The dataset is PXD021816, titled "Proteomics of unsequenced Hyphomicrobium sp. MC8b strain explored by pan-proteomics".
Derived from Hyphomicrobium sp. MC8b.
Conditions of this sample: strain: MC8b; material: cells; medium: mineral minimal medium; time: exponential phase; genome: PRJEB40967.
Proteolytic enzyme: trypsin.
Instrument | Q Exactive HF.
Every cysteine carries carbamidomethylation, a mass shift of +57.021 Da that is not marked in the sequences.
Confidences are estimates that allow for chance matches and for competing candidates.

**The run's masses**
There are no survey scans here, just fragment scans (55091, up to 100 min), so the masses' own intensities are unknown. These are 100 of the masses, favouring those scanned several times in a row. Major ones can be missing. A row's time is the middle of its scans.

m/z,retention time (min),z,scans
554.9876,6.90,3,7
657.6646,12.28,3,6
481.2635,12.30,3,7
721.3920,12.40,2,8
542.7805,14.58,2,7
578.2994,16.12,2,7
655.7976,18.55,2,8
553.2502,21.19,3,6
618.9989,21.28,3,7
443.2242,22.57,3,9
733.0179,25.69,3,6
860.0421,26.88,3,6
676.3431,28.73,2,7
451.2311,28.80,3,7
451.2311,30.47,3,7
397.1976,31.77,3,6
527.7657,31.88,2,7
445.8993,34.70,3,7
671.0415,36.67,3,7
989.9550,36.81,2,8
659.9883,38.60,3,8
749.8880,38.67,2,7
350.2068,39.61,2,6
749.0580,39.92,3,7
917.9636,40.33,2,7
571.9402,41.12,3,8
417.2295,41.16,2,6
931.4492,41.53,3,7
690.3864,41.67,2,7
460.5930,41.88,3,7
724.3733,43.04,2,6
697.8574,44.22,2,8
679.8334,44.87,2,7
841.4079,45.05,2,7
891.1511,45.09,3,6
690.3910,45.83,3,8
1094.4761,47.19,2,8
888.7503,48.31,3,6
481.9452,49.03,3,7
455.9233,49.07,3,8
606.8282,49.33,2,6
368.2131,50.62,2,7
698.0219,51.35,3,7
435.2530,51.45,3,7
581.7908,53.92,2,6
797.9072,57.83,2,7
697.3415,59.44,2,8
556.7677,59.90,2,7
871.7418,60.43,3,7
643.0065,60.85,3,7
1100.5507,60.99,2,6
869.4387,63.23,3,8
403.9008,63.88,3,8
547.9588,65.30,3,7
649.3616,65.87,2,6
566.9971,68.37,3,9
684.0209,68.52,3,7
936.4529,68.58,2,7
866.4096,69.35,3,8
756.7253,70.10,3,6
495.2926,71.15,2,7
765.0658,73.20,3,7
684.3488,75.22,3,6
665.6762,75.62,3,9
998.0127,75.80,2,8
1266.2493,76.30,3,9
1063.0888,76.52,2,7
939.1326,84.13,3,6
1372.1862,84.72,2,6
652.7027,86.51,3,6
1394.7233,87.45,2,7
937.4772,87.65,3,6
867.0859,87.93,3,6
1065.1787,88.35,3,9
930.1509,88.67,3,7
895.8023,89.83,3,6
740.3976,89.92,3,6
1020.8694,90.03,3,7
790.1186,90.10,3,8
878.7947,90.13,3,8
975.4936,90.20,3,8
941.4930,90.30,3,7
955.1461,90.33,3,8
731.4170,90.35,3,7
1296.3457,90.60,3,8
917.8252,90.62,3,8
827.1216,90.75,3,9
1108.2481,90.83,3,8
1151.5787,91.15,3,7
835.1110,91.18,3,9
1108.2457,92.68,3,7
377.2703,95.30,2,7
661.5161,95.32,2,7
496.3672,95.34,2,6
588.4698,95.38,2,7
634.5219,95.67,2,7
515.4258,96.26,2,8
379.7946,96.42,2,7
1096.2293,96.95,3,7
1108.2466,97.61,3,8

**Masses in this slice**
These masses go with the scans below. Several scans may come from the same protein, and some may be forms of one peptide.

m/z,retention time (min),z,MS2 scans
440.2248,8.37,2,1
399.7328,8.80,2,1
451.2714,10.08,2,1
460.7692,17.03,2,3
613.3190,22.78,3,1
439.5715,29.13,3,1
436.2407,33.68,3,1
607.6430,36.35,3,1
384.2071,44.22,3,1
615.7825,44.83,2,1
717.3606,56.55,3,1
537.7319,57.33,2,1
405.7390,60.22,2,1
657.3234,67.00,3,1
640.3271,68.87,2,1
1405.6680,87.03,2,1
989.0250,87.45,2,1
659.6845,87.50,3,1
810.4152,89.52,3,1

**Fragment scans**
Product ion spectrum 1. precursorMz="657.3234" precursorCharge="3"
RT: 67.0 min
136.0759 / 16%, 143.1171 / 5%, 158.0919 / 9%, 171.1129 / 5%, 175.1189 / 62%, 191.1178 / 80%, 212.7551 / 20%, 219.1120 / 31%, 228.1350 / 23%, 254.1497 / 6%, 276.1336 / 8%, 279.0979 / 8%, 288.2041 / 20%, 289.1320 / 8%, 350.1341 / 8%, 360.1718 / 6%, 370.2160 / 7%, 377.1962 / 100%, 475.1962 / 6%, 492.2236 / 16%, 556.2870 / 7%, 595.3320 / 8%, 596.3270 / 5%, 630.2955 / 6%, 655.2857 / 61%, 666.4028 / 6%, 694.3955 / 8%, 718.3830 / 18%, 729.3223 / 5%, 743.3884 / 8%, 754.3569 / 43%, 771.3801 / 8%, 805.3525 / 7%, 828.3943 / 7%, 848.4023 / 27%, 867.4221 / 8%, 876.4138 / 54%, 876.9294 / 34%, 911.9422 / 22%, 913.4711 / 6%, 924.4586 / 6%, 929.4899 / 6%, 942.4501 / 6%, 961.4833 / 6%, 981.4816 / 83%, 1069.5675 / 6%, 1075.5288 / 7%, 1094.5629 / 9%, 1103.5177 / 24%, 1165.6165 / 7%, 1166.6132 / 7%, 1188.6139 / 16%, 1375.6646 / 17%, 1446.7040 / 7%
Fragment assignments: 175.1189 (y1); 288.2041 (y2); 924.4586 (y8); 981.4816 (y9); 1094.5629 (y10); 1165.6165 (y11); 718.3830 (y13²⁺); 876.4138 (y17²⁺); 911.9422 (y18²⁺); 219.1120 (b2); 276.1336 (b3); 805.3525 (b8); 1103.5177 (b12); 158.0919 (y1-NH3); 191.1178 (a2); 1075.5288 (a12); 143.1171 (int(IG-CO)); 171.1129 (int(IG)); 228.1350 (int(IGG)); 279.0979 (int(YD)); 350.1341 (int(YDA)); 136.0759 (Imm-Y); 1166.6132 (y11 13C)
Sequence: FAGSGDRNAIGGMVYDALR
Reliability: almost certain
Close rivals: none found
From: 16S rRNA (Cytosine967-C5)-methyltransferase (SAMN04488557_2445, A0A1I7NJY6, Hyphomicrobium facile)

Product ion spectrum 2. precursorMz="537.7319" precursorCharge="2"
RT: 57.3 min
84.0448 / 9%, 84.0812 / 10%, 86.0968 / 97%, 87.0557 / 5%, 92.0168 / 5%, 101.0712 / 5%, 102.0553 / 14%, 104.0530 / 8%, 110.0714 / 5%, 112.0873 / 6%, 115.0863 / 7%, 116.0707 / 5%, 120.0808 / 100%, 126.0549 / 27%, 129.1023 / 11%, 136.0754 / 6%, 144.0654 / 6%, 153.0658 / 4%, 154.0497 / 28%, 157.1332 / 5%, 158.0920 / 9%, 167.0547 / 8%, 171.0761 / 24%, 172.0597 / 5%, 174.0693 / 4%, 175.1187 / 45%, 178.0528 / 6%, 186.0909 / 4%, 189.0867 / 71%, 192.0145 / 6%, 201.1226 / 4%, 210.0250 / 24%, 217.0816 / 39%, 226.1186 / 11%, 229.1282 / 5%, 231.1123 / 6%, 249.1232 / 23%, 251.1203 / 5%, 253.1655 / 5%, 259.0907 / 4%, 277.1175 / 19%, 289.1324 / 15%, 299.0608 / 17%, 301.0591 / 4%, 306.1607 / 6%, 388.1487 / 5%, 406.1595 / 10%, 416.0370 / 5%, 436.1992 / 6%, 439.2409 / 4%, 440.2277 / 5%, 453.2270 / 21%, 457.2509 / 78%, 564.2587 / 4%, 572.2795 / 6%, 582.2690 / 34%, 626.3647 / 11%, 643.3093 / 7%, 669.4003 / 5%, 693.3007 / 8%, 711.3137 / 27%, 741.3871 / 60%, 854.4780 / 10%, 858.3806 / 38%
Fragment assignments: 175.1187 (y1); 306.1607 (y2); 453.2270 (y3); 582.2690 (y4); 711.3137 (y5); 858.3806 (y6); 217.0816 (b2); 158.0920 (y1-NH3); 289.1324 (y2-NH3); 436.1992 (y3-NH3); 564.2587 (y4-H2O); 693.3007 (y5-H2O); 189.0867 (a2); 388.1487 (int(EFE-H2O)); 406.1595 (int(EFE)); 84.0448 (Imm-E-H2O); 102.0553 (Imm-E); 104.0530 (Imm-M); 112.0873 (Imm-R-NH3); 120.0808 (Imm-F)
Sequence: SEFEEFMR
Reliability: almost certain
Close rivals: none found
From: L-glutamine synthetase (SAMN04488557_3934, A0A1I7NWF5, Hyphomicrobium facile)
Further peaks fit a co-eluting peptide: LRQLDDILADPQGR, 3+, precursor 537.29. Ions: 457.2509 (y4); 572.2795 (y5); 626.3647 (b5); 741.3871 (b6); 854.4780 (b7)

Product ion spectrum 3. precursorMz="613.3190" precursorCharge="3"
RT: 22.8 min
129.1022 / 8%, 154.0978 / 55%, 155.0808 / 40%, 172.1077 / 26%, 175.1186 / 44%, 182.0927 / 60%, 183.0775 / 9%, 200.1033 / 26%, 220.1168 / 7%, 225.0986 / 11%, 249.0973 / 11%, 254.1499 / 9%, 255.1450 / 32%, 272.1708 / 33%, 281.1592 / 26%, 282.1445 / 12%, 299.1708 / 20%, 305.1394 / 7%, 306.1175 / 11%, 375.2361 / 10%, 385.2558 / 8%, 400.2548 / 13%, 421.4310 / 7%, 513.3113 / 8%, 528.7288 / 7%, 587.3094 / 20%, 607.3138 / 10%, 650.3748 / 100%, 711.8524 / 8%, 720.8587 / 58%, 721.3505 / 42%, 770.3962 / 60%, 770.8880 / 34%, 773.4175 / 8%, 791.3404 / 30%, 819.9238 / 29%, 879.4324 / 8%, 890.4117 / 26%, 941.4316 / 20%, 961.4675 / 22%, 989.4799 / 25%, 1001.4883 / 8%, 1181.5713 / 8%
Fragment assignments: 175.1186 (y1); 272.1708 (y2); 385.2558 (y3); 513.3113 (y4); 650.3748 (y5); 879.4324 (y7); 720.8587 (y12²⁺); 770.3962 (y13²⁺); 819.9238 (y14²⁺); 200.1033 (b2); 299.1708 (b3); 255.1450 (y2-NH3); 1181.5713 (y9-NH3); 711.8524 (y12-H2O²⁺); 182.0927 (b2-H2O); 183.0775 (b2-NH3); 281.1592 (b3-H2O); 282.1445 (b3-NH3); 172.1077 (a2); 607.3138 (precursor-H2O³⁺)
Sequence: QAVVGNAYRNDHQLPR
Reliability: almost certain
Close rivals: none found
From: L-glutamine synthetase (SAMN04488557_3934, A0A1I7NWF5, Hyphomicrobium facile)

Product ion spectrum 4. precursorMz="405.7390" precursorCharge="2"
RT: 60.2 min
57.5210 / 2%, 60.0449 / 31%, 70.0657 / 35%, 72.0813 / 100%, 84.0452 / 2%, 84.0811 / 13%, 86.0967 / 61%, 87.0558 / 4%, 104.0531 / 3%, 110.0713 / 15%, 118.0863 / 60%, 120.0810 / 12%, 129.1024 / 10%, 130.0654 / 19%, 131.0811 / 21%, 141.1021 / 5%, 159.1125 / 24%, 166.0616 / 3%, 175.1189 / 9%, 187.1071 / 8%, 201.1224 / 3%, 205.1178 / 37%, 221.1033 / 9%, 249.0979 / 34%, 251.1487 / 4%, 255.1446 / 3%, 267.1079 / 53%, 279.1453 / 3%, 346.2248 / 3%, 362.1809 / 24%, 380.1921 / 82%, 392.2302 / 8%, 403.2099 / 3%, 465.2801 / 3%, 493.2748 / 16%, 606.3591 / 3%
Fragment assignments: 118.0863 (y1); 205.1178 (y2); 267.1079 (b2); 380.1921 (b3); 493.2748 (b4); 606.3591 (b5); 187.1071 (y2-H2O); 249.0979 (b2-H2O); 362.1809 (b3-H2O); 465.2801 (a4); 201.1224 (int(LS)); 251.1487 (int(HL)); 60.0449 (Imm-S); 72.0813 (Imm-V); 84.0452 (Imm-E-H2O); 86.0967 (Imm-L/I); 110.0713 (Imm-H)
Sequence: EHLLLSV
Reliability: almost certain
Close rivals: none found
From: L-glutamine synthetase (SAMN04488557_3934, A0A1I7NWF5, Hyphomicrobium facile)

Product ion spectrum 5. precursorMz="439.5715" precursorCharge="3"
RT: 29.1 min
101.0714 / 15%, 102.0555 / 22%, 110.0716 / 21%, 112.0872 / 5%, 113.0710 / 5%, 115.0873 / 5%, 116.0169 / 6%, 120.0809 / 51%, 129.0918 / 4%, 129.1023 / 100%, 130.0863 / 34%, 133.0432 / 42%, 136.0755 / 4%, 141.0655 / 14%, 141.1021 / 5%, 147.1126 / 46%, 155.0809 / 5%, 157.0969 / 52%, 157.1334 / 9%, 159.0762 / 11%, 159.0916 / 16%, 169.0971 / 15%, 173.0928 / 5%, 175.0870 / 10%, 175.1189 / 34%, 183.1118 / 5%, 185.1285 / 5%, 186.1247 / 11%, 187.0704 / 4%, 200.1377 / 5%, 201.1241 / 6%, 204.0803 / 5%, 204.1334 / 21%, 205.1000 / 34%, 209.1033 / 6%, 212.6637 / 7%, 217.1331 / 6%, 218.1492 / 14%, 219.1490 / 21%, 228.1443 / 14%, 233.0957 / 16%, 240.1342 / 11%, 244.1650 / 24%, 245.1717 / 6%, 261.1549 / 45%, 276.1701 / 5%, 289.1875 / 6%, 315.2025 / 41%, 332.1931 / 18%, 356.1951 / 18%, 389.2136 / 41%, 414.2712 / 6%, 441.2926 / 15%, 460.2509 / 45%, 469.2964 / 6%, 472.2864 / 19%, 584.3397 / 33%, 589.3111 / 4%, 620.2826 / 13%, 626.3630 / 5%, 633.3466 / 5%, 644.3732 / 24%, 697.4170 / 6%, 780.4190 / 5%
Fragment assignments: 147.1126 (y1); 204.1334 (y2); 261.1549 (y3); 332.1931 (y4); 389.2136 (y5); 460.2509 (y6); 620.2826 (y7); 584.3397 (b5); 697.4170 (b6); 129.1023 (y1-H2O); 130.0863 (y1-NH3); 186.1247 (y2-H2O); 240.1342 (b2-NH3); 120.0809 (b2-H2O²⁺); 101.0714 (Imm-Q); 133.0432 (Imm-C(cam))
Sequence: KQVLDLCAGAGGK
Reliability: almost certain
Close rivals: none found
From: 16S rRNA (Cytosine967-C5)-methyltransferase (SAMN04488557_2445, A0A1I7NJY6, Hyphomicrobium facile)

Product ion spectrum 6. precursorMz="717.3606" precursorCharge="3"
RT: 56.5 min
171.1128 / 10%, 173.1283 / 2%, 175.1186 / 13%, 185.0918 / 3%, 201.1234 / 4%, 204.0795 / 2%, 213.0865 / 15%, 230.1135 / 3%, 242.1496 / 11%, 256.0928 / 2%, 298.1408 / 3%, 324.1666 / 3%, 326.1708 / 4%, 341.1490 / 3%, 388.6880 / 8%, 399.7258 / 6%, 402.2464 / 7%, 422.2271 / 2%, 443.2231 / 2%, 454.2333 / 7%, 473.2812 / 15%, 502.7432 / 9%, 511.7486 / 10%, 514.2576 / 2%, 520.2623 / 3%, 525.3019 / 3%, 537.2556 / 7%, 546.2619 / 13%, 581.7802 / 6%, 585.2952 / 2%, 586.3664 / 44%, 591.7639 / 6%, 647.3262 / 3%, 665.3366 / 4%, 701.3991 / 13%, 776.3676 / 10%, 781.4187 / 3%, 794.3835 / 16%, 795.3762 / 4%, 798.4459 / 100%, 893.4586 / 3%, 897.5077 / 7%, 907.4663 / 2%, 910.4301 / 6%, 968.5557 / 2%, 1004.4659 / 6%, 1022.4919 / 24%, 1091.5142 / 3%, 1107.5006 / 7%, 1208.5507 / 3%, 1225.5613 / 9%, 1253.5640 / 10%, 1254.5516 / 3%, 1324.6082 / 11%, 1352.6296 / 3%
Fragment assignments: 175.1186 (y1); 402.2464 (y4); 473.2812 (y5); 586.3664 (y6); 701.3991 (y7); 798.4459 (y8); 399.7258 (y8²⁺); 897.5077 (y9); 968.5557 (y10); 665.3366 (b5); 794.3835 (b6); 907.4663 (b7); 454.2333 (b7²⁺); 1022.4919 (b8); 511.7486 (b8²⁺); 591.7639 (b9²⁺); 1253.5640 (b10); 1352.6296 (b11); 781.4187 (y8-NH3); 647.3262 (b5-H2O); 324.1666 (b5-H2O²⁺); 776.3676 (b6-H2O); 388.6880 (b6-H2O²⁺); 1004.4659 (b8-H2O); 502.7432 (b8-H2O²⁺); 1225.5613 (a10); 171.1128 (int(AV)); 185.0918 (int(PD-CO)); 213.0865 (int(PD)); 242.1496 (int(IAG)); 326.1708 (int(PDI))
Sequence: Q[+0.9840]HRIEEIDCAVPDIAGVAR
Reliability: highly likely
Close rivals: none found
From: L-glutamine synthetase (SAMN04488557_3934, A0A1I7NWF5, Hyphomicrobium facile)

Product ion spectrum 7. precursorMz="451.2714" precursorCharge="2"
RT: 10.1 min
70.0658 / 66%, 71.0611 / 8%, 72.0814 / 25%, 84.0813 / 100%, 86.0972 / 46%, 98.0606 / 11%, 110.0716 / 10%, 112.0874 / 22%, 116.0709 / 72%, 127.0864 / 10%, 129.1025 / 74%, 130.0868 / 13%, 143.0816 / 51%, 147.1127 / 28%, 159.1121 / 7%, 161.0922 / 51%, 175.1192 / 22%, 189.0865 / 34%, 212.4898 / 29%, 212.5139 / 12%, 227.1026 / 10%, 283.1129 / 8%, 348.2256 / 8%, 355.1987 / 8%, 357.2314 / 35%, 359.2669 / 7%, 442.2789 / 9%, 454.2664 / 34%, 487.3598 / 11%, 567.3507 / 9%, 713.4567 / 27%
Fragment assignments: 147.1127 (y1); 359.2669 (y3); 487.3598 (y4); 713.4567 (y6); 357.2314 (y6²⁺); 189.0865 (b2); 129.1025 (y1-H2O); 130.0868 (y1-NH3); 348.2256 (y6-H2O²⁺); 161.0922 (a2); 227.1026 (int(PE)); 355.1987 (int(PEK)); 454.2664 (int(PEKV)); 567.3507 (int(PEKVL)); 70.0658 (Imm-P); 72.0814 (Imm-V); 84.0813 (Imm-K-NH3); 86.0972 (Imm-L/I)
Sequence: STPEKVLK
Reliability: more likely than not
Close rivals: none found
From: a variant or close relative of 16S rRNA (Cytosine967-C5)-methyltransferase (SAMN04488557_2445, A0A1I7NJY6, Hyphomicrobium facile), if the peptide is right

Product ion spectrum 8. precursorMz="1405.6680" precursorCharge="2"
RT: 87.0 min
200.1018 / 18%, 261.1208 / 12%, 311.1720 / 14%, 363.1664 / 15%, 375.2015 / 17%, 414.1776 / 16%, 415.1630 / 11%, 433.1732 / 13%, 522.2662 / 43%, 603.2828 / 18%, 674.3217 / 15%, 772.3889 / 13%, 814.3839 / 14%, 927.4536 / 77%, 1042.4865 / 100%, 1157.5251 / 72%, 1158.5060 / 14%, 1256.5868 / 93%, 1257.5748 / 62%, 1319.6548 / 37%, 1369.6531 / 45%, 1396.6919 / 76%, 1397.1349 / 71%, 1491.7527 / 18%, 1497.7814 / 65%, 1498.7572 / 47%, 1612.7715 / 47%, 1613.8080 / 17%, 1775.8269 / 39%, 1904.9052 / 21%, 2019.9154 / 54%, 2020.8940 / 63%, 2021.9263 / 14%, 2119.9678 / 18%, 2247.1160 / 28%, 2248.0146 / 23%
Fragment assignments: 375.2015 (y3); 522.2662 (y4); 814.3839 (y6); 927.4536 (y7); 1042.4865 (y8); 1157.5251 (y9); 1256.5868 (y10); 1369.6531 (y11); 1497.7814 (y12); 1612.7715 (y13); 1775.8269 (y14); 1904.9052 (y15); 2019.9154 (y16); 200.1018 (b2); 363.1664 (b3); 433.1732 (b4-NH3); 603.2828 (b6-NH3); 674.3217 (b7-NH3); 772.3889 (b8-H2O)
Sequence: QAYSLGAVDEYDKIVDDIYEFAER as its M+1 isotope
Reliability: almost certain
Close rivals: none found
From: L-glutamine synthetase (SAMN04488557_3934, A0A1I7NWF5, Hyphomicrobium facile)

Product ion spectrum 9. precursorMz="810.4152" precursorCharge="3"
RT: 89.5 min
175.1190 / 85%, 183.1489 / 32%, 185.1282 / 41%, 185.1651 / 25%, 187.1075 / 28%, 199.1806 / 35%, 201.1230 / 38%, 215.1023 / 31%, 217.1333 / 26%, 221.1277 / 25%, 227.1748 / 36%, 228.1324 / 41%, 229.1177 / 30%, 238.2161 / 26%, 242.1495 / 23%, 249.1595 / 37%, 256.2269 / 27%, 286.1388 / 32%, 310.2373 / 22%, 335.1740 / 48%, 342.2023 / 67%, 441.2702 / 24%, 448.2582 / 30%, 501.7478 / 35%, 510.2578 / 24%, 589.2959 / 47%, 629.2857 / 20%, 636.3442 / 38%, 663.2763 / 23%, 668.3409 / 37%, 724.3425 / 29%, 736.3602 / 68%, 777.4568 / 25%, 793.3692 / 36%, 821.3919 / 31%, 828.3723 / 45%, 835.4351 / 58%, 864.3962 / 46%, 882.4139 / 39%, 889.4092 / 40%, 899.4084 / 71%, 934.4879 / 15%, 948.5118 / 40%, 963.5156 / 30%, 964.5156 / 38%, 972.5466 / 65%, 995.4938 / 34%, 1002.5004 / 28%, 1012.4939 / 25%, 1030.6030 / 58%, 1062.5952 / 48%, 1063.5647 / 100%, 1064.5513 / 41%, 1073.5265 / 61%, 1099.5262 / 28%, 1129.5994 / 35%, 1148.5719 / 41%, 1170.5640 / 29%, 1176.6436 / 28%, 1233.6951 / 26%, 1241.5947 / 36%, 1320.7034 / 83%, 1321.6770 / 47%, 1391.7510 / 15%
Fragment assignments: 335.1740 (y3); 448.2582 (y4); 668.3409 (y6); 828.3723 (y7); 899.4084 (y8); 1012.4939 (y9); 1099.5262 (y10); 1170.5640 (y11); 1241.5947 (y12); 185.1282 (b2); 242.1495 (b3); 629.2857 (b7); 889.4092 (b9); 1073.5265 (b11)
Sequence: LAGADSNPYLALAASLACGYLGMK as its M+2 isotope
Reliability: highly likely
Close rivals: none found
From: a variant or close relative of L-glutamine synthetase (SAMN04488557_3934, A0A1I7NWF5, Hyphomicrobium facile)

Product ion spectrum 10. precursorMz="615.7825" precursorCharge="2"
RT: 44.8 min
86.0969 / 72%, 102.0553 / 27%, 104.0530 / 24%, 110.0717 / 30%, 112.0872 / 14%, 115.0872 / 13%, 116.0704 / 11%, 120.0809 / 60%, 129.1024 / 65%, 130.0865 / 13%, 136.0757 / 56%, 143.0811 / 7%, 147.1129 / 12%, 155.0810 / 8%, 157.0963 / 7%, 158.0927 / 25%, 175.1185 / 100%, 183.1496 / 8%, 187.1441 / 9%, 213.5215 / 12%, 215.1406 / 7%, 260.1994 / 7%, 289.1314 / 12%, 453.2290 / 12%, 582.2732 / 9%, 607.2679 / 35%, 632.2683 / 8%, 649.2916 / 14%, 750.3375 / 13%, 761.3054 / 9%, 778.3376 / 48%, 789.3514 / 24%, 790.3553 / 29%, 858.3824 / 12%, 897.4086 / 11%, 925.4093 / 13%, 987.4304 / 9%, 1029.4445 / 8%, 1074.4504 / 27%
Relative to scan 2, this peptide measures about 156.10 Da heavier. Shared peaks include scan 2's y1, y3, y4 and y6.
Fragment assignments: 175.1185 (y1); 453.2290 (y3); 582.2732 (y4); 858.3824 (y6); 987.4304 (y7); 1074.4504 (y8); 649.2916 (b5); 778.3376 (b6); 925.4093 (b7); 158.0927 (y1-NH3); 289.1314 (y2-NH3); 632.2683 (b5-NH3); 761.3054 (b6-NH3); 750.3375 (a6); 897.4086 (a7); 607.2679 (precursor-NH3²⁺); 102.0553 (Imm-E); 104.0530 (Imm-M); 112.0872 (Imm-R-NH3); 120.0809 (Imm-F)
Sequence: RSEFEEFMR
Reliability: almost certain
Close rivals: none found
From: L-glutamine synthetase (SAMN04488557_3934, A0A1I7NWF5, Hyphomicrobium facile)

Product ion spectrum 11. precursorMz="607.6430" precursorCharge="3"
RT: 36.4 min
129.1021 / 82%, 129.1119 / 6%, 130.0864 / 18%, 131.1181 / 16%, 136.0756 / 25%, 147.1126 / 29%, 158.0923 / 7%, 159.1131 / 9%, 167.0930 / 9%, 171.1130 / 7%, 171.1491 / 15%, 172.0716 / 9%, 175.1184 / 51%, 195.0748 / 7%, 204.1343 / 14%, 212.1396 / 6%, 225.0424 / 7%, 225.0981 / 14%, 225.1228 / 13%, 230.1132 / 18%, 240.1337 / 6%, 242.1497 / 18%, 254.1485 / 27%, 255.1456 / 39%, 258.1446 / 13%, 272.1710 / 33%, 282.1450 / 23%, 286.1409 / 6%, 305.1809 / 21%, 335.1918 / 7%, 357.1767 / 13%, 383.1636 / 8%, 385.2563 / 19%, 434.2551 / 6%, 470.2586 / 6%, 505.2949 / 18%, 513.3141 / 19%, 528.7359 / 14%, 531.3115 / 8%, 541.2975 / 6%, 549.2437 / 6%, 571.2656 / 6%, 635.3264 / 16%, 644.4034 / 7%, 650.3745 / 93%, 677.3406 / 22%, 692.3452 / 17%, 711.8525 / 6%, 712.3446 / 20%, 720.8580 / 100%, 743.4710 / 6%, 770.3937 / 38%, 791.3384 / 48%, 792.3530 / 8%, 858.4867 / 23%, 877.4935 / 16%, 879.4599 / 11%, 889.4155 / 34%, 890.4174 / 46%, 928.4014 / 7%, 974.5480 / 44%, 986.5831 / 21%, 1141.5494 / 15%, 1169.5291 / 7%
Against scan 3, the neutral mass is about 17.03 Da lighter. Recurring here: that scan's y1, y2, y3, y4, y5, y12²⁺ and y13²⁺. Shifted by that mass: that scan's b3 to 282.1450.
Fragment assignments: 175.1184 (y1); 272.1710 (y2); 385.2563 (y3); 513.3141 (y4); 650.3745 (y5); 635.3264 (y10²⁺); 692.3452 (y11²⁺); 720.8580 (y12²⁺); 770.3937 (y13²⁺); 282.1450 (b3); 158.0923 (y1-NH3); 255.1456 (y2-NH3); 711.8525 (y12-H2O²⁺); 712.3446 (y12-NH3²⁺); 254.1485 (a3); 171.1130 (int(AV)); 172.0716 (int(GN)); 549.2437 (int(YRND)); 129.1119 (Imm-R); 136.0756 (Imm-Y)
Sequence: [-17.0265]-QAVVGNAYRNDHQLPR
Reliability: almost certain
Close rivals: none found
From: L-glutamine synthetase (SAMN04488557_3934, A0A1I7NWF5, Hyphomicrobium facile)
Further peaks fit a co-eluting peptide: IQPSATIAVSTK, 2+, precursor 608.35. Ions: 147.1126 (y1); 242.1497 (b2); 335.1918 (y3); 505.2949 (y5); 877.4935 (y9); 974.5480 (y10)

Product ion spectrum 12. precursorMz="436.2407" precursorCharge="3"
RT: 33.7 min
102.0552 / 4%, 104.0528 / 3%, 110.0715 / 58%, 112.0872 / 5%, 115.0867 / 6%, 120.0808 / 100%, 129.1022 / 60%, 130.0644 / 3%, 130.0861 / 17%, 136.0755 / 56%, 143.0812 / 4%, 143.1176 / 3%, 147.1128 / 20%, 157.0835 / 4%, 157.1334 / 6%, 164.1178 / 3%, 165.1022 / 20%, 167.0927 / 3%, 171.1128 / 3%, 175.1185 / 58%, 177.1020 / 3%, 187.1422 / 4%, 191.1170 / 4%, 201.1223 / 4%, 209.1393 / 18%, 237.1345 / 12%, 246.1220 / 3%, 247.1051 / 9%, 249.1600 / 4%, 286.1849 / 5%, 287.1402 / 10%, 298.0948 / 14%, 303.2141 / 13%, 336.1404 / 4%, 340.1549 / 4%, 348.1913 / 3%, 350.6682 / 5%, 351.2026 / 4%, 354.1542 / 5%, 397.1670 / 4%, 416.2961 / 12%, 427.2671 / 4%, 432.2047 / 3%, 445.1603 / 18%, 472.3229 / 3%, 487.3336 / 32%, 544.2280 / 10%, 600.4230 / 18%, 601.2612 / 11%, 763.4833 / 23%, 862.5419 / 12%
Fragment assignments: 175.1185 (y1); 303.2141 (y2); 416.2961 (y3); 487.3336 (y4); 600.4230 (y5); 763.4833 (y6); 862.5419 (y7); 445.1603 (b3); 544.2280 (b4); 354.1542 (b5²⁺); 286.1849 (y2-NH3); 209.1393 (int(HV-CO)); 237.1345 (int(HV)); 298.0948 (int(CH)); 348.1913 (int(YLA)); 397.1670 (int(CHV)); 110.0715 (Imm-H); 112.0872 (Imm-R-NH3); 120.0808 (Imm-F); 136.0755 (Imm-Y)
Sequence: FCHVYLALKR
Reliability: almost certain
Close rivals: none found
From: L-glutamine synthetase (SAMN04488557_3934, A0A1I7NWF5, Hyphomicrobium facile)

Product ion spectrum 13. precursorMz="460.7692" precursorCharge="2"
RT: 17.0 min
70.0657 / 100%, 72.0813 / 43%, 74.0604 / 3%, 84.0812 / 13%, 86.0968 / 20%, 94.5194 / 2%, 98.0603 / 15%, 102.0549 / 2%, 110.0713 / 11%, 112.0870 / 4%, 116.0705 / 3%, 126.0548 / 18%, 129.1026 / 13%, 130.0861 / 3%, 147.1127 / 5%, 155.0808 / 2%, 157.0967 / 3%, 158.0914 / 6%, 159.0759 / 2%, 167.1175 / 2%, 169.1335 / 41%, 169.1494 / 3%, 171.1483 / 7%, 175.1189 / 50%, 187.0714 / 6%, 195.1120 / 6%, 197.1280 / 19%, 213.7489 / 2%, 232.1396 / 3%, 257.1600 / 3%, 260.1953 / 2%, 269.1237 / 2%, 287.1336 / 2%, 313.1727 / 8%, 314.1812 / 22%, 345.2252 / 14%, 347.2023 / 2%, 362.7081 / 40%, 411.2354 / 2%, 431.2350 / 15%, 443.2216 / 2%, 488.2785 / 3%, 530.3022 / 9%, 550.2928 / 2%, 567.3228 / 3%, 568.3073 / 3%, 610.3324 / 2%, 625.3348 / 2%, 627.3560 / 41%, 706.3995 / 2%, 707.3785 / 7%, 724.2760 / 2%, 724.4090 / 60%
Fragment assignments: 175.1189 (y1); 431.2350 (y4); 530.3022 (y5); 627.3560 (y6); 314.1812 (y6²⁺); 724.4090 (y7); 362.7081 (y7²⁺); 411.2354 (y8²⁺); 197.1280 (b2); 158.0914 (y1-NH3); 610.3324 (y6-NH3); 707.3785 (y7-NH3); 169.1335 (a2); 129.1026 (int(VG-CO)); 157.0967 (int(VG)); 167.1175 (int(PP-CO)); 195.1120 (int(PP)); 70.0657 (Imm-P); 72.0813 (Imm-V); 112.0870 (Imm-R-NH3)
Sequence: VPPPVGAQR
Reliability: highly likely
Close rivals: none found
From: 16S rRNA (Cytosine967-C5)-methyltransferase (SAMN04488557_2445, A0A1I7NJY6, Hyphomicrobium facile)

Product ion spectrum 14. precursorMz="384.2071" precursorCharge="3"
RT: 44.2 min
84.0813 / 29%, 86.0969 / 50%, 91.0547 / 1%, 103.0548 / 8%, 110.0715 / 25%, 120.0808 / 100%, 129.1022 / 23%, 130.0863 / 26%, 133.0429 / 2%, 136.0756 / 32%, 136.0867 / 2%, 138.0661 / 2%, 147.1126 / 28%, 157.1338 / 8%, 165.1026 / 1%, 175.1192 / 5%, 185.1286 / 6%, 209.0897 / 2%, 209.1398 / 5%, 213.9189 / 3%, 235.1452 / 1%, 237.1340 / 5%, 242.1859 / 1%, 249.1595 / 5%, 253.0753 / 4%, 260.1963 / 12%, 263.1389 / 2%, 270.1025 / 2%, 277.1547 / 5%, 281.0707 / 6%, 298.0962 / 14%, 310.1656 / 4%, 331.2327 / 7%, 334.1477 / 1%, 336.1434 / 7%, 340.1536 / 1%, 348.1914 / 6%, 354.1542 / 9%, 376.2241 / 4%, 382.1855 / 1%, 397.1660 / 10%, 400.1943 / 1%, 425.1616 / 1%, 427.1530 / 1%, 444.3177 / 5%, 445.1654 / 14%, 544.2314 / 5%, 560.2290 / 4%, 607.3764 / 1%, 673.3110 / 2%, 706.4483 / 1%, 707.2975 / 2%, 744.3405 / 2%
Compared with scan 12, the neutral mass is about 156.10 Da lighter. Recurring here: that scan's b3, b4 and b5²⁺. Shifted by that mass: that scan's y2 to 147.1126 (y1 here), y3 to 260.1963 (y2 here), y4 to 331.2327 (y3 here), y5 to 444.3177 (y4 here), y6 to 607.3764 (y5 here).
Fragment assignments: 147.1126 (y1); 260.1963 (y2); 331.2327 (y3); 444.3177 (y4); 607.3764 (y5); 706.4483 (y6); 445.1654 (b3); 544.2314 (b4); 707.2975 (b5); 354.1542 (b5²⁺); 129.1022 (y1-H2O); 130.0863 (y1-NH3); 242.1859 (y2-H2O); 427.1530 (b3-H2O); 157.1338 (int(LA-CO)); 185.1286 (int(LA)); 209.1398 (int(HV-CO)); 235.1452 (int(VY-CO)); 237.1340 (int(HV)); 249.1595 (int(YL-CO)); 263.1389 (int(VY)); 270.1025 (int(CH-CO)); 277.1547 (int(YL)); 298.0962 (int(CH)); 348.1914 (int(YLA)); 376.2241 (int(VYL)); 397.1660 (int(CHV)); 400.1943 (int(HVY)); 560.2290 (int(CHVY)); 84.0813 (Imm-K-NH3); 86.0969 (Imm-L/I); 110.0715 (Imm-H); 120.0808 (Imm-F); 133.0429 (Imm-C(cam)); 136.0756 (Imm-Y)
Sequence: FCHVYLALK
Reliability: almost certain
Close rivals: none found
From: L-glutamine synthetase (SAMN04488557_3934, A0A1I7NWF5, Hyphomicrobium facile)

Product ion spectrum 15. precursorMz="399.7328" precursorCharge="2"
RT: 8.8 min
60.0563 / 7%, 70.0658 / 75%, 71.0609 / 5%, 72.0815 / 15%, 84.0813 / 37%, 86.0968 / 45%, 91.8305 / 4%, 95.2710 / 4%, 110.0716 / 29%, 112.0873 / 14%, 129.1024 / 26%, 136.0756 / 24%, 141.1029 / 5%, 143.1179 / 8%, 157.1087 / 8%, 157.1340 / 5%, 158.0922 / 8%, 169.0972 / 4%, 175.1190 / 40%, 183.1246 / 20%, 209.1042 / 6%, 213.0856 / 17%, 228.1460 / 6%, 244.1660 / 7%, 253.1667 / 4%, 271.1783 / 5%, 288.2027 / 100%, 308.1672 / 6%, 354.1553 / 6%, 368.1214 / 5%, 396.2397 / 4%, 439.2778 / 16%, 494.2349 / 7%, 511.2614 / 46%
Fragment assignments: 175.1190 (y1); 288.2027 (y2); 228.1460 (b2); 396.2397 (b4); 511.2614 (b5); 157.1087 (y1-H2O); 158.0922 (y1-NH3); 271.1783 (y2-NH3); 308.1672 (b3-NH3); 494.2349 (b5-NH3); 141.1029 (int(AP-CO)); 169.0972 (int(AP)); 70.0658 (Imm-P); 86.0968 (Imm-L/I); 112.0873 (Imm-R-NH3)
Sequence: RAPADLR
Reliability: highly likely
Close rivals: none found
From: 16S rRNA (Cytosine967-C5)-methyltransferase (SAMN04488557_2445, A0A1I7NJY6, Hyphomicrobium facile)

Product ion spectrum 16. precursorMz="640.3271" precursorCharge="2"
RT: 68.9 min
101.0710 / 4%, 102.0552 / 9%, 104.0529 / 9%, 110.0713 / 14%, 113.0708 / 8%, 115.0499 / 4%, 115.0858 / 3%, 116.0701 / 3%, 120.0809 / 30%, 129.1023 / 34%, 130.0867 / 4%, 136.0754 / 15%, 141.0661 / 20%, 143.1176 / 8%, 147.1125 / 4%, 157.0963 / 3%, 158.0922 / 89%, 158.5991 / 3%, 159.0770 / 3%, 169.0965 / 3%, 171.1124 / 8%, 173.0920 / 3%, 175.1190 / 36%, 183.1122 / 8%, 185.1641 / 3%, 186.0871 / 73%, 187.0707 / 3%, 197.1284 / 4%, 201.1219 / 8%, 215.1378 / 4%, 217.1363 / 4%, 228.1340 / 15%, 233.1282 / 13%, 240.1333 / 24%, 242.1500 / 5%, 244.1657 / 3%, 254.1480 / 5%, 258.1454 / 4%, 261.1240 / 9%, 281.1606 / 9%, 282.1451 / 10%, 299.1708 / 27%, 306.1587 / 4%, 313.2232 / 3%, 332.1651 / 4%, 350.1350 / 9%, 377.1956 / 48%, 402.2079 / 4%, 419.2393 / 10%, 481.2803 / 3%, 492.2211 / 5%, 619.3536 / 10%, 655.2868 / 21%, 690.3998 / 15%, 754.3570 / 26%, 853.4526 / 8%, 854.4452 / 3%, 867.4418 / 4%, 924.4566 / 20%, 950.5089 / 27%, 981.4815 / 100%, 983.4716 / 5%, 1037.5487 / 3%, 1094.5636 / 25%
Compared with scan 1, the neutral mass is about 690.31 Da lighter. Shared peaks include that scan's y1, y8, y9 and y10.
Fragment assignments: 175.1190 (y1); 867.4418 (y7); 924.4566 (y8); 981.4815 (y9); 1094.5636 (y10); 186.0871 (b2); 299.1708 (b3); 281.1606 (b3-H2O); 282.1451 (b3-NH3); 158.0922 (a2); 115.0499 (int(GG)); 143.1176 (int(IG-CO)); 159.0770 (int(DA-CO)); 171.1124 (int(IG)); 187.0707 (int(DA)); 228.1340 (int(IGG)); 242.1500 (int(AIG)); 350.1350 (int(YDA)); 104.0529 (Imm-M); 136.0754 (Imm-Y)
Sequence: NAIGGMVYDALR
Reliability: more likely than not
Close rivals: none found
From: 16S rRNA (Cytosine967-C5)-methyltransferase (SAMN04488557_2445, A0A1I7NJY6, Hyphomicrobium facile), if the peptide is right

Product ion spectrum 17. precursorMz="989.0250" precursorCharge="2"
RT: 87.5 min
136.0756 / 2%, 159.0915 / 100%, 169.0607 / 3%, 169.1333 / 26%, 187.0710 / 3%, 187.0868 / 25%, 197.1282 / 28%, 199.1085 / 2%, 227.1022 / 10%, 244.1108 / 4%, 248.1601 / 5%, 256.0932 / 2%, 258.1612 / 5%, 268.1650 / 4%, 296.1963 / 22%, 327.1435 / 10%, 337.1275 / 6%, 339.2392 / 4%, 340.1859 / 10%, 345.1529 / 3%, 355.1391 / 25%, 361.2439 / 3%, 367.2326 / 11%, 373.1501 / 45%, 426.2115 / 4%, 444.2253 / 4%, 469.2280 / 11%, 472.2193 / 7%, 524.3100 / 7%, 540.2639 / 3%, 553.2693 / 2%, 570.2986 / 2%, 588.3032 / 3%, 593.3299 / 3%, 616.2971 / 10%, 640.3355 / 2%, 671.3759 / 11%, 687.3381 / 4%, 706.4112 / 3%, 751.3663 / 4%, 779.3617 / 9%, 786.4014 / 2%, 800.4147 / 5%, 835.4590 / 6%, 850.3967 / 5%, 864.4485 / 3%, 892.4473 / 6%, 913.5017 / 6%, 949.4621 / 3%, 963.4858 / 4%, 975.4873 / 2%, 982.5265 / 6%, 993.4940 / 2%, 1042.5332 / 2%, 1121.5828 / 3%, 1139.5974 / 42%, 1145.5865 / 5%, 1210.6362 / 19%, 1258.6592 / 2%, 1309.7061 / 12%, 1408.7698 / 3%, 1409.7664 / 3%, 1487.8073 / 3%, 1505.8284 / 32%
Fragment assignments: 248.1601 (y2); 361.2439 (y3); 524.3100 (y4); 671.3759 (y5); 800.4147 (y6); 913.5017 (y7); 1139.5974 (y9); 570.2986 (y9²⁺); 1210.6362 (y10); 1309.7061 (y11); 1408.7698 (y12); 1505.8284 (y13); 187.0710 (b2); 373.1501 (b3); 472.2193 (b4); 1121.5828 (y9-H2O); 1487.8073 (y13-H2O); 169.0607 (b2-H2O); 355.1391 (b3-H2O); 345.1529 (a3); 444.2253 (a4); 169.1333 (int(VP-CO)); 197.1282 (int(VP)); 199.1085 (int(PE-CO)); 227.1022 (int(PE)); 268.1650 (int(VAP)); 296.1963 (int(VPV)); 340.1859 (int(PEL)); 367.2326 (int(PVVA)); 469.2280 (int(PELE)); 593.3299 (int(PVVAPE)); 616.2971 (int(PELEF)); 779.3617 (int(PELEFY)); 136.0756 (Imm-Y); 159.0915 (Imm-W); 1409.7664 (y12 13C)
Sequence: EGWVPVVAPELEFYLTK
Reliability: almost certain
Close rivals: none found
From: L-glutamine synthetase (SAMN04488557_3934, A0A1I7NWF5, Hyphomicrobium facile)

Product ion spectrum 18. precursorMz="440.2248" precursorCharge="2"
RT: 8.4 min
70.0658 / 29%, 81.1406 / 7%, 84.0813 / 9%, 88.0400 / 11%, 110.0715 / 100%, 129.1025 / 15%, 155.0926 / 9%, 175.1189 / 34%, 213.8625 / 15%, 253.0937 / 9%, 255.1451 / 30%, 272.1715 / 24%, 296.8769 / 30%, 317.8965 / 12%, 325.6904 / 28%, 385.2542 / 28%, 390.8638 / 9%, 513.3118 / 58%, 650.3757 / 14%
Relative to scan 3, the neutral mass is about 958.50 Da lighter. Recurring here: that scan's y1, y2, y3, y4 and y5.
Fragment assignments: 175.1189 (y1); 272.1715 (y2); 385.2542 (y3); 513.3118 (y4); 650.3757 (y5); 325.6904 (y5²⁺); 255.1451 (y2-NH3); 253.0937 (int(DH)); 70.0658 (Imm-P); 88.0400 (Imm-D); 110.0715 (Imm-H)
Sequence: NDHQLPR
Reliability: highly likely
Close rivals: none found
From: L-glutamine synthetase (SAMN04488557_3934, A0A1I7NWF5, Hyphomicrobium facile)

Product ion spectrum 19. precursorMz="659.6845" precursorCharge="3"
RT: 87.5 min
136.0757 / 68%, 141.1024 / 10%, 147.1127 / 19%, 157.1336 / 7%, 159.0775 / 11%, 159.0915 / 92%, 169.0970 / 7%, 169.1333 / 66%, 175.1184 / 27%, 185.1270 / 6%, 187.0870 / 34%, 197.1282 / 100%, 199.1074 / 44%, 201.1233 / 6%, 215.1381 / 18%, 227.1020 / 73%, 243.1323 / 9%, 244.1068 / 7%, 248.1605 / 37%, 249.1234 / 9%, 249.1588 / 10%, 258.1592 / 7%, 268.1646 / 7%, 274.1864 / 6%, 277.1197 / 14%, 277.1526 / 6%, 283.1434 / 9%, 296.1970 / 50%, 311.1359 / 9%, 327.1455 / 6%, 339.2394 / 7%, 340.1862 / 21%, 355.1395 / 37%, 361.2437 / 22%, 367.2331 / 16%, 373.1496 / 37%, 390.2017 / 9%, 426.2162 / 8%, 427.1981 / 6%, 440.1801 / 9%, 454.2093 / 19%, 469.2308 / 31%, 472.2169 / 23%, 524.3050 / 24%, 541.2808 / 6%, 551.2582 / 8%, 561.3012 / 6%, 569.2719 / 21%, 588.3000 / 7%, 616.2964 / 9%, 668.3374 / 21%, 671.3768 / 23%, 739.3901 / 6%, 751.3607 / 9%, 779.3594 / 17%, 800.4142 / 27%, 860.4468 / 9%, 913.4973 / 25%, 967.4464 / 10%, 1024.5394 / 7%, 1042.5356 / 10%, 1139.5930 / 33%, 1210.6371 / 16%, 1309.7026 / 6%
Same neutral mass as scan 17, at another charge and at about the same time. Shared peaks include scan 17's y3, y4, y5, y6, y7, y9, y10 and y11.
Fragment assignments: 147.1127 (y1); 248.1605 (y2); 361.2437 (y3); 524.3050 (y4); 671.3768 (y5); 800.4142 (y6); 913.4973 (y7); 1042.5356 (y8); 1139.5930 (y9); 1210.6371 (y10); 1309.7026 (y11); 373.1496 (b3); 472.2169 (b4); 569.2719 (b5); 668.3374 (b6); 1024.5394 (y8-H2O); 561.3012 (y9-H2O²⁺); 355.1395 (b3-H2O); 454.2093 (b4-H2O); 551.2582 (b5-H2O); 159.0775 (a2); 141.1024 (int(AP-CO)); 169.0970 (int(AP)); 169.1333 (int(VP-CO)); 197.1282 (int(VP)); 199.1074 (int(PE-CO)); 215.1381 (int(LT)); 227.1020 (int(PE)); 243.1323 (int(EL)); 244.1068 (int(GW)); 249.1234 (int(EF-CO)); 249.1588 (int(YL-CO)); 268.1646 (int(VAP)); 277.1197 (int(EF)); 277.1526 (int(YL)); 283.1434 (int(FY-CO)); 296.1970 (int(VPV)); 311.1359 (int(FY)); 340.1862 (int(PEL)); 367.2331 (int(PVVA)); 390.2017 (int(LEF)); 440.1801 (int(EFY)); 469.2308 (int(PELE)); 616.2964 (int(PELEF)); 779.3594 (int(PELEFY)); 136.0757 (Imm-Y); 159.0915 (Imm-W)
Sequence: EGWVPVVAPELEFYLTK
Reliability: almost certain
Close rivals: none found
From: L-glutamine synthetase (SAMN04488557_3934, A0A1I7NWF5, Hyphomicrobium facile)

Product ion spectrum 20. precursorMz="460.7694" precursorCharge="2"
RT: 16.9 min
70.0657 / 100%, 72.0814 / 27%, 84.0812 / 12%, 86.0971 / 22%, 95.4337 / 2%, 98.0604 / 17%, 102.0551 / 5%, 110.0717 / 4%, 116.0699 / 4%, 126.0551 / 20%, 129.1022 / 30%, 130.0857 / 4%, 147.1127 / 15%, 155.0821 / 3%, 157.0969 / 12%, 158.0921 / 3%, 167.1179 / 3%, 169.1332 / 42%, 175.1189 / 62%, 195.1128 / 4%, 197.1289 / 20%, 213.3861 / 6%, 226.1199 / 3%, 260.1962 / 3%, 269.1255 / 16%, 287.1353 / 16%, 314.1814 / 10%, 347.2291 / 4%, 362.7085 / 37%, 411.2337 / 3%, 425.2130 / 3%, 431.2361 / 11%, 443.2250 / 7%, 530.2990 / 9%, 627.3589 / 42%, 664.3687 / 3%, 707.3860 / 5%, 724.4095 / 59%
The same precursor as scan 13 and at about the same time. Shared peaks include scan 13's y1, y4, y5, y6, y6²⁺, y7, y7²⁺ and y8²⁺.
Fragment assignments: 175.1189 (y1); 431.2361 (y4); 530.2990 (y5); 627.3589 (y6); 314.1814 (y6²⁺); 724.4095 (y7); 362.7085 (y7²⁺); 411.2337 (y8²⁺); 197.1289 (b2); 158.0921 (y1-NH3); 707.3860 (y7-NH3); 169.1332 (a2); 129.1022 (int(VG-CO)); 157.0969 (int(VG)); 167.1179 (int(PP-CO)); 195.1128 (int(PP)); 70.0657 (Imm-P); 72.0814 (Imm-V)
Sequence: VPPPVGAQR
Reliability: highly likely
Close rivals: none found
From: 16S rRNA (Cytosine967-C5)-methyltransferase (SAMN04488557_2445, A0A1I7NJY6, Hyphomicrobium facile)

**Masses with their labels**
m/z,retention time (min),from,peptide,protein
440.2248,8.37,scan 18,NDHQLPR,L-glutamine synthetase (A0A1I7NWF5)
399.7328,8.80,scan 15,RAPADLR,16S rRNA (Cytosine967-C5)-methyltransferase (A0A1I7NJY6)
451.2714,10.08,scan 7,STPEKVLK (uncertain),"a variant or close relative of 16S rRNA (Cytosine967-C5)-methyltransferase (A0A1I7NJY6), if the peptide is right"
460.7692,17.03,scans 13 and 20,VPPPVGAQR,16S rRNA (Cytosine967-C5)-methyltransferase (A0A1I7NJY6)
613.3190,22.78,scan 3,QAVVGNAYRNDHQLPR,L-glutamine synthetase (A0A1I7NWF5)
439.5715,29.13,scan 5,KQVLDLCAGAGGK,16S rRNA (Cytosine967-C5)-methyltransferase (A0A1I7NJY6)
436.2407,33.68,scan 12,FCHVYLALKR,L-glutamine synthetase (A0A1I7NWF5)
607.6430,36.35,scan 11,[-17.0265]-QAVVGNAYRNDHQLPR,L-glutamine synthetase (A0A1I7NWF5)
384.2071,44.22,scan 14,FCHVYLALK,L-glutamine synthetase (A0A1I7NWF5)
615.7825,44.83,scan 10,RSEFEEFMR,L-glutamine synthetase (A0A1I7NWF5)
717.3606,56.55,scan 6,Q[+0.9840]HRIEEIDCAVPDIAGVAR,L-glutamine synthetase (A0A1I7NWF5)
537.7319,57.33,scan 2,SEFEEFMR,L-glutamine synthetase (A0A1I7NWF5)
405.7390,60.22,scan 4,EHLLLSV,L-glutamine synthetase (A0A1I7NWF5)
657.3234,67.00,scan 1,FAGSGDRNAIGGMVYDALR,16S rRNA (Cytosine967-C5)-methyltransferase (A0A1I7NJY6)
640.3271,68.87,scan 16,NAIGGMVYDALR (uncertain),"16S rRNA (Cytosine967-C5)-methyltransferase (A0A1I7NJY6), if the peptide is right"
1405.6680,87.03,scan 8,QAYSLGAVDEYDKIVDDIYEFAER as its M+1 isotope,L-glutamine synthetase (A0A1I7NWF5)
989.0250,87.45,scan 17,EGWVPVVAPELEFYLTK,L-glutamine synthetase (A0A1I7NWF5)
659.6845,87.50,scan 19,EGWVPVVAPELEFYLTK,L-glutamine synthetase (A0A1I7NWF5)
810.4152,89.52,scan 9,LAGADSNPYLALAASLACGYLGMK as its M+2 isotope,a variant or close relative of L-glutamine synthetase (A0A1I7NWF5)

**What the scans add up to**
- Scans 1, 5, 13, 15 and 20: 4 peptides of 16S rRNA (Cytosine967-C5)-methyltransferase (SAMN04488557_2445, A0A1I7NJY6, Hyphomicrobium facile). These scans cover residues 37-55, 151-157, 189-197 and 232-244 of its 429 residues. Scans 7 and 16 may belong here too.
- Scans 2, 3, 4, 6, 8, 9, 10, 11, 12, 14, 17, 18 and 19: 11 peptides of L-glutamine synthetase (SAMN04488557_3934, A0A1I7NWF5, Hyphomicrobium facile) or of its close relatives.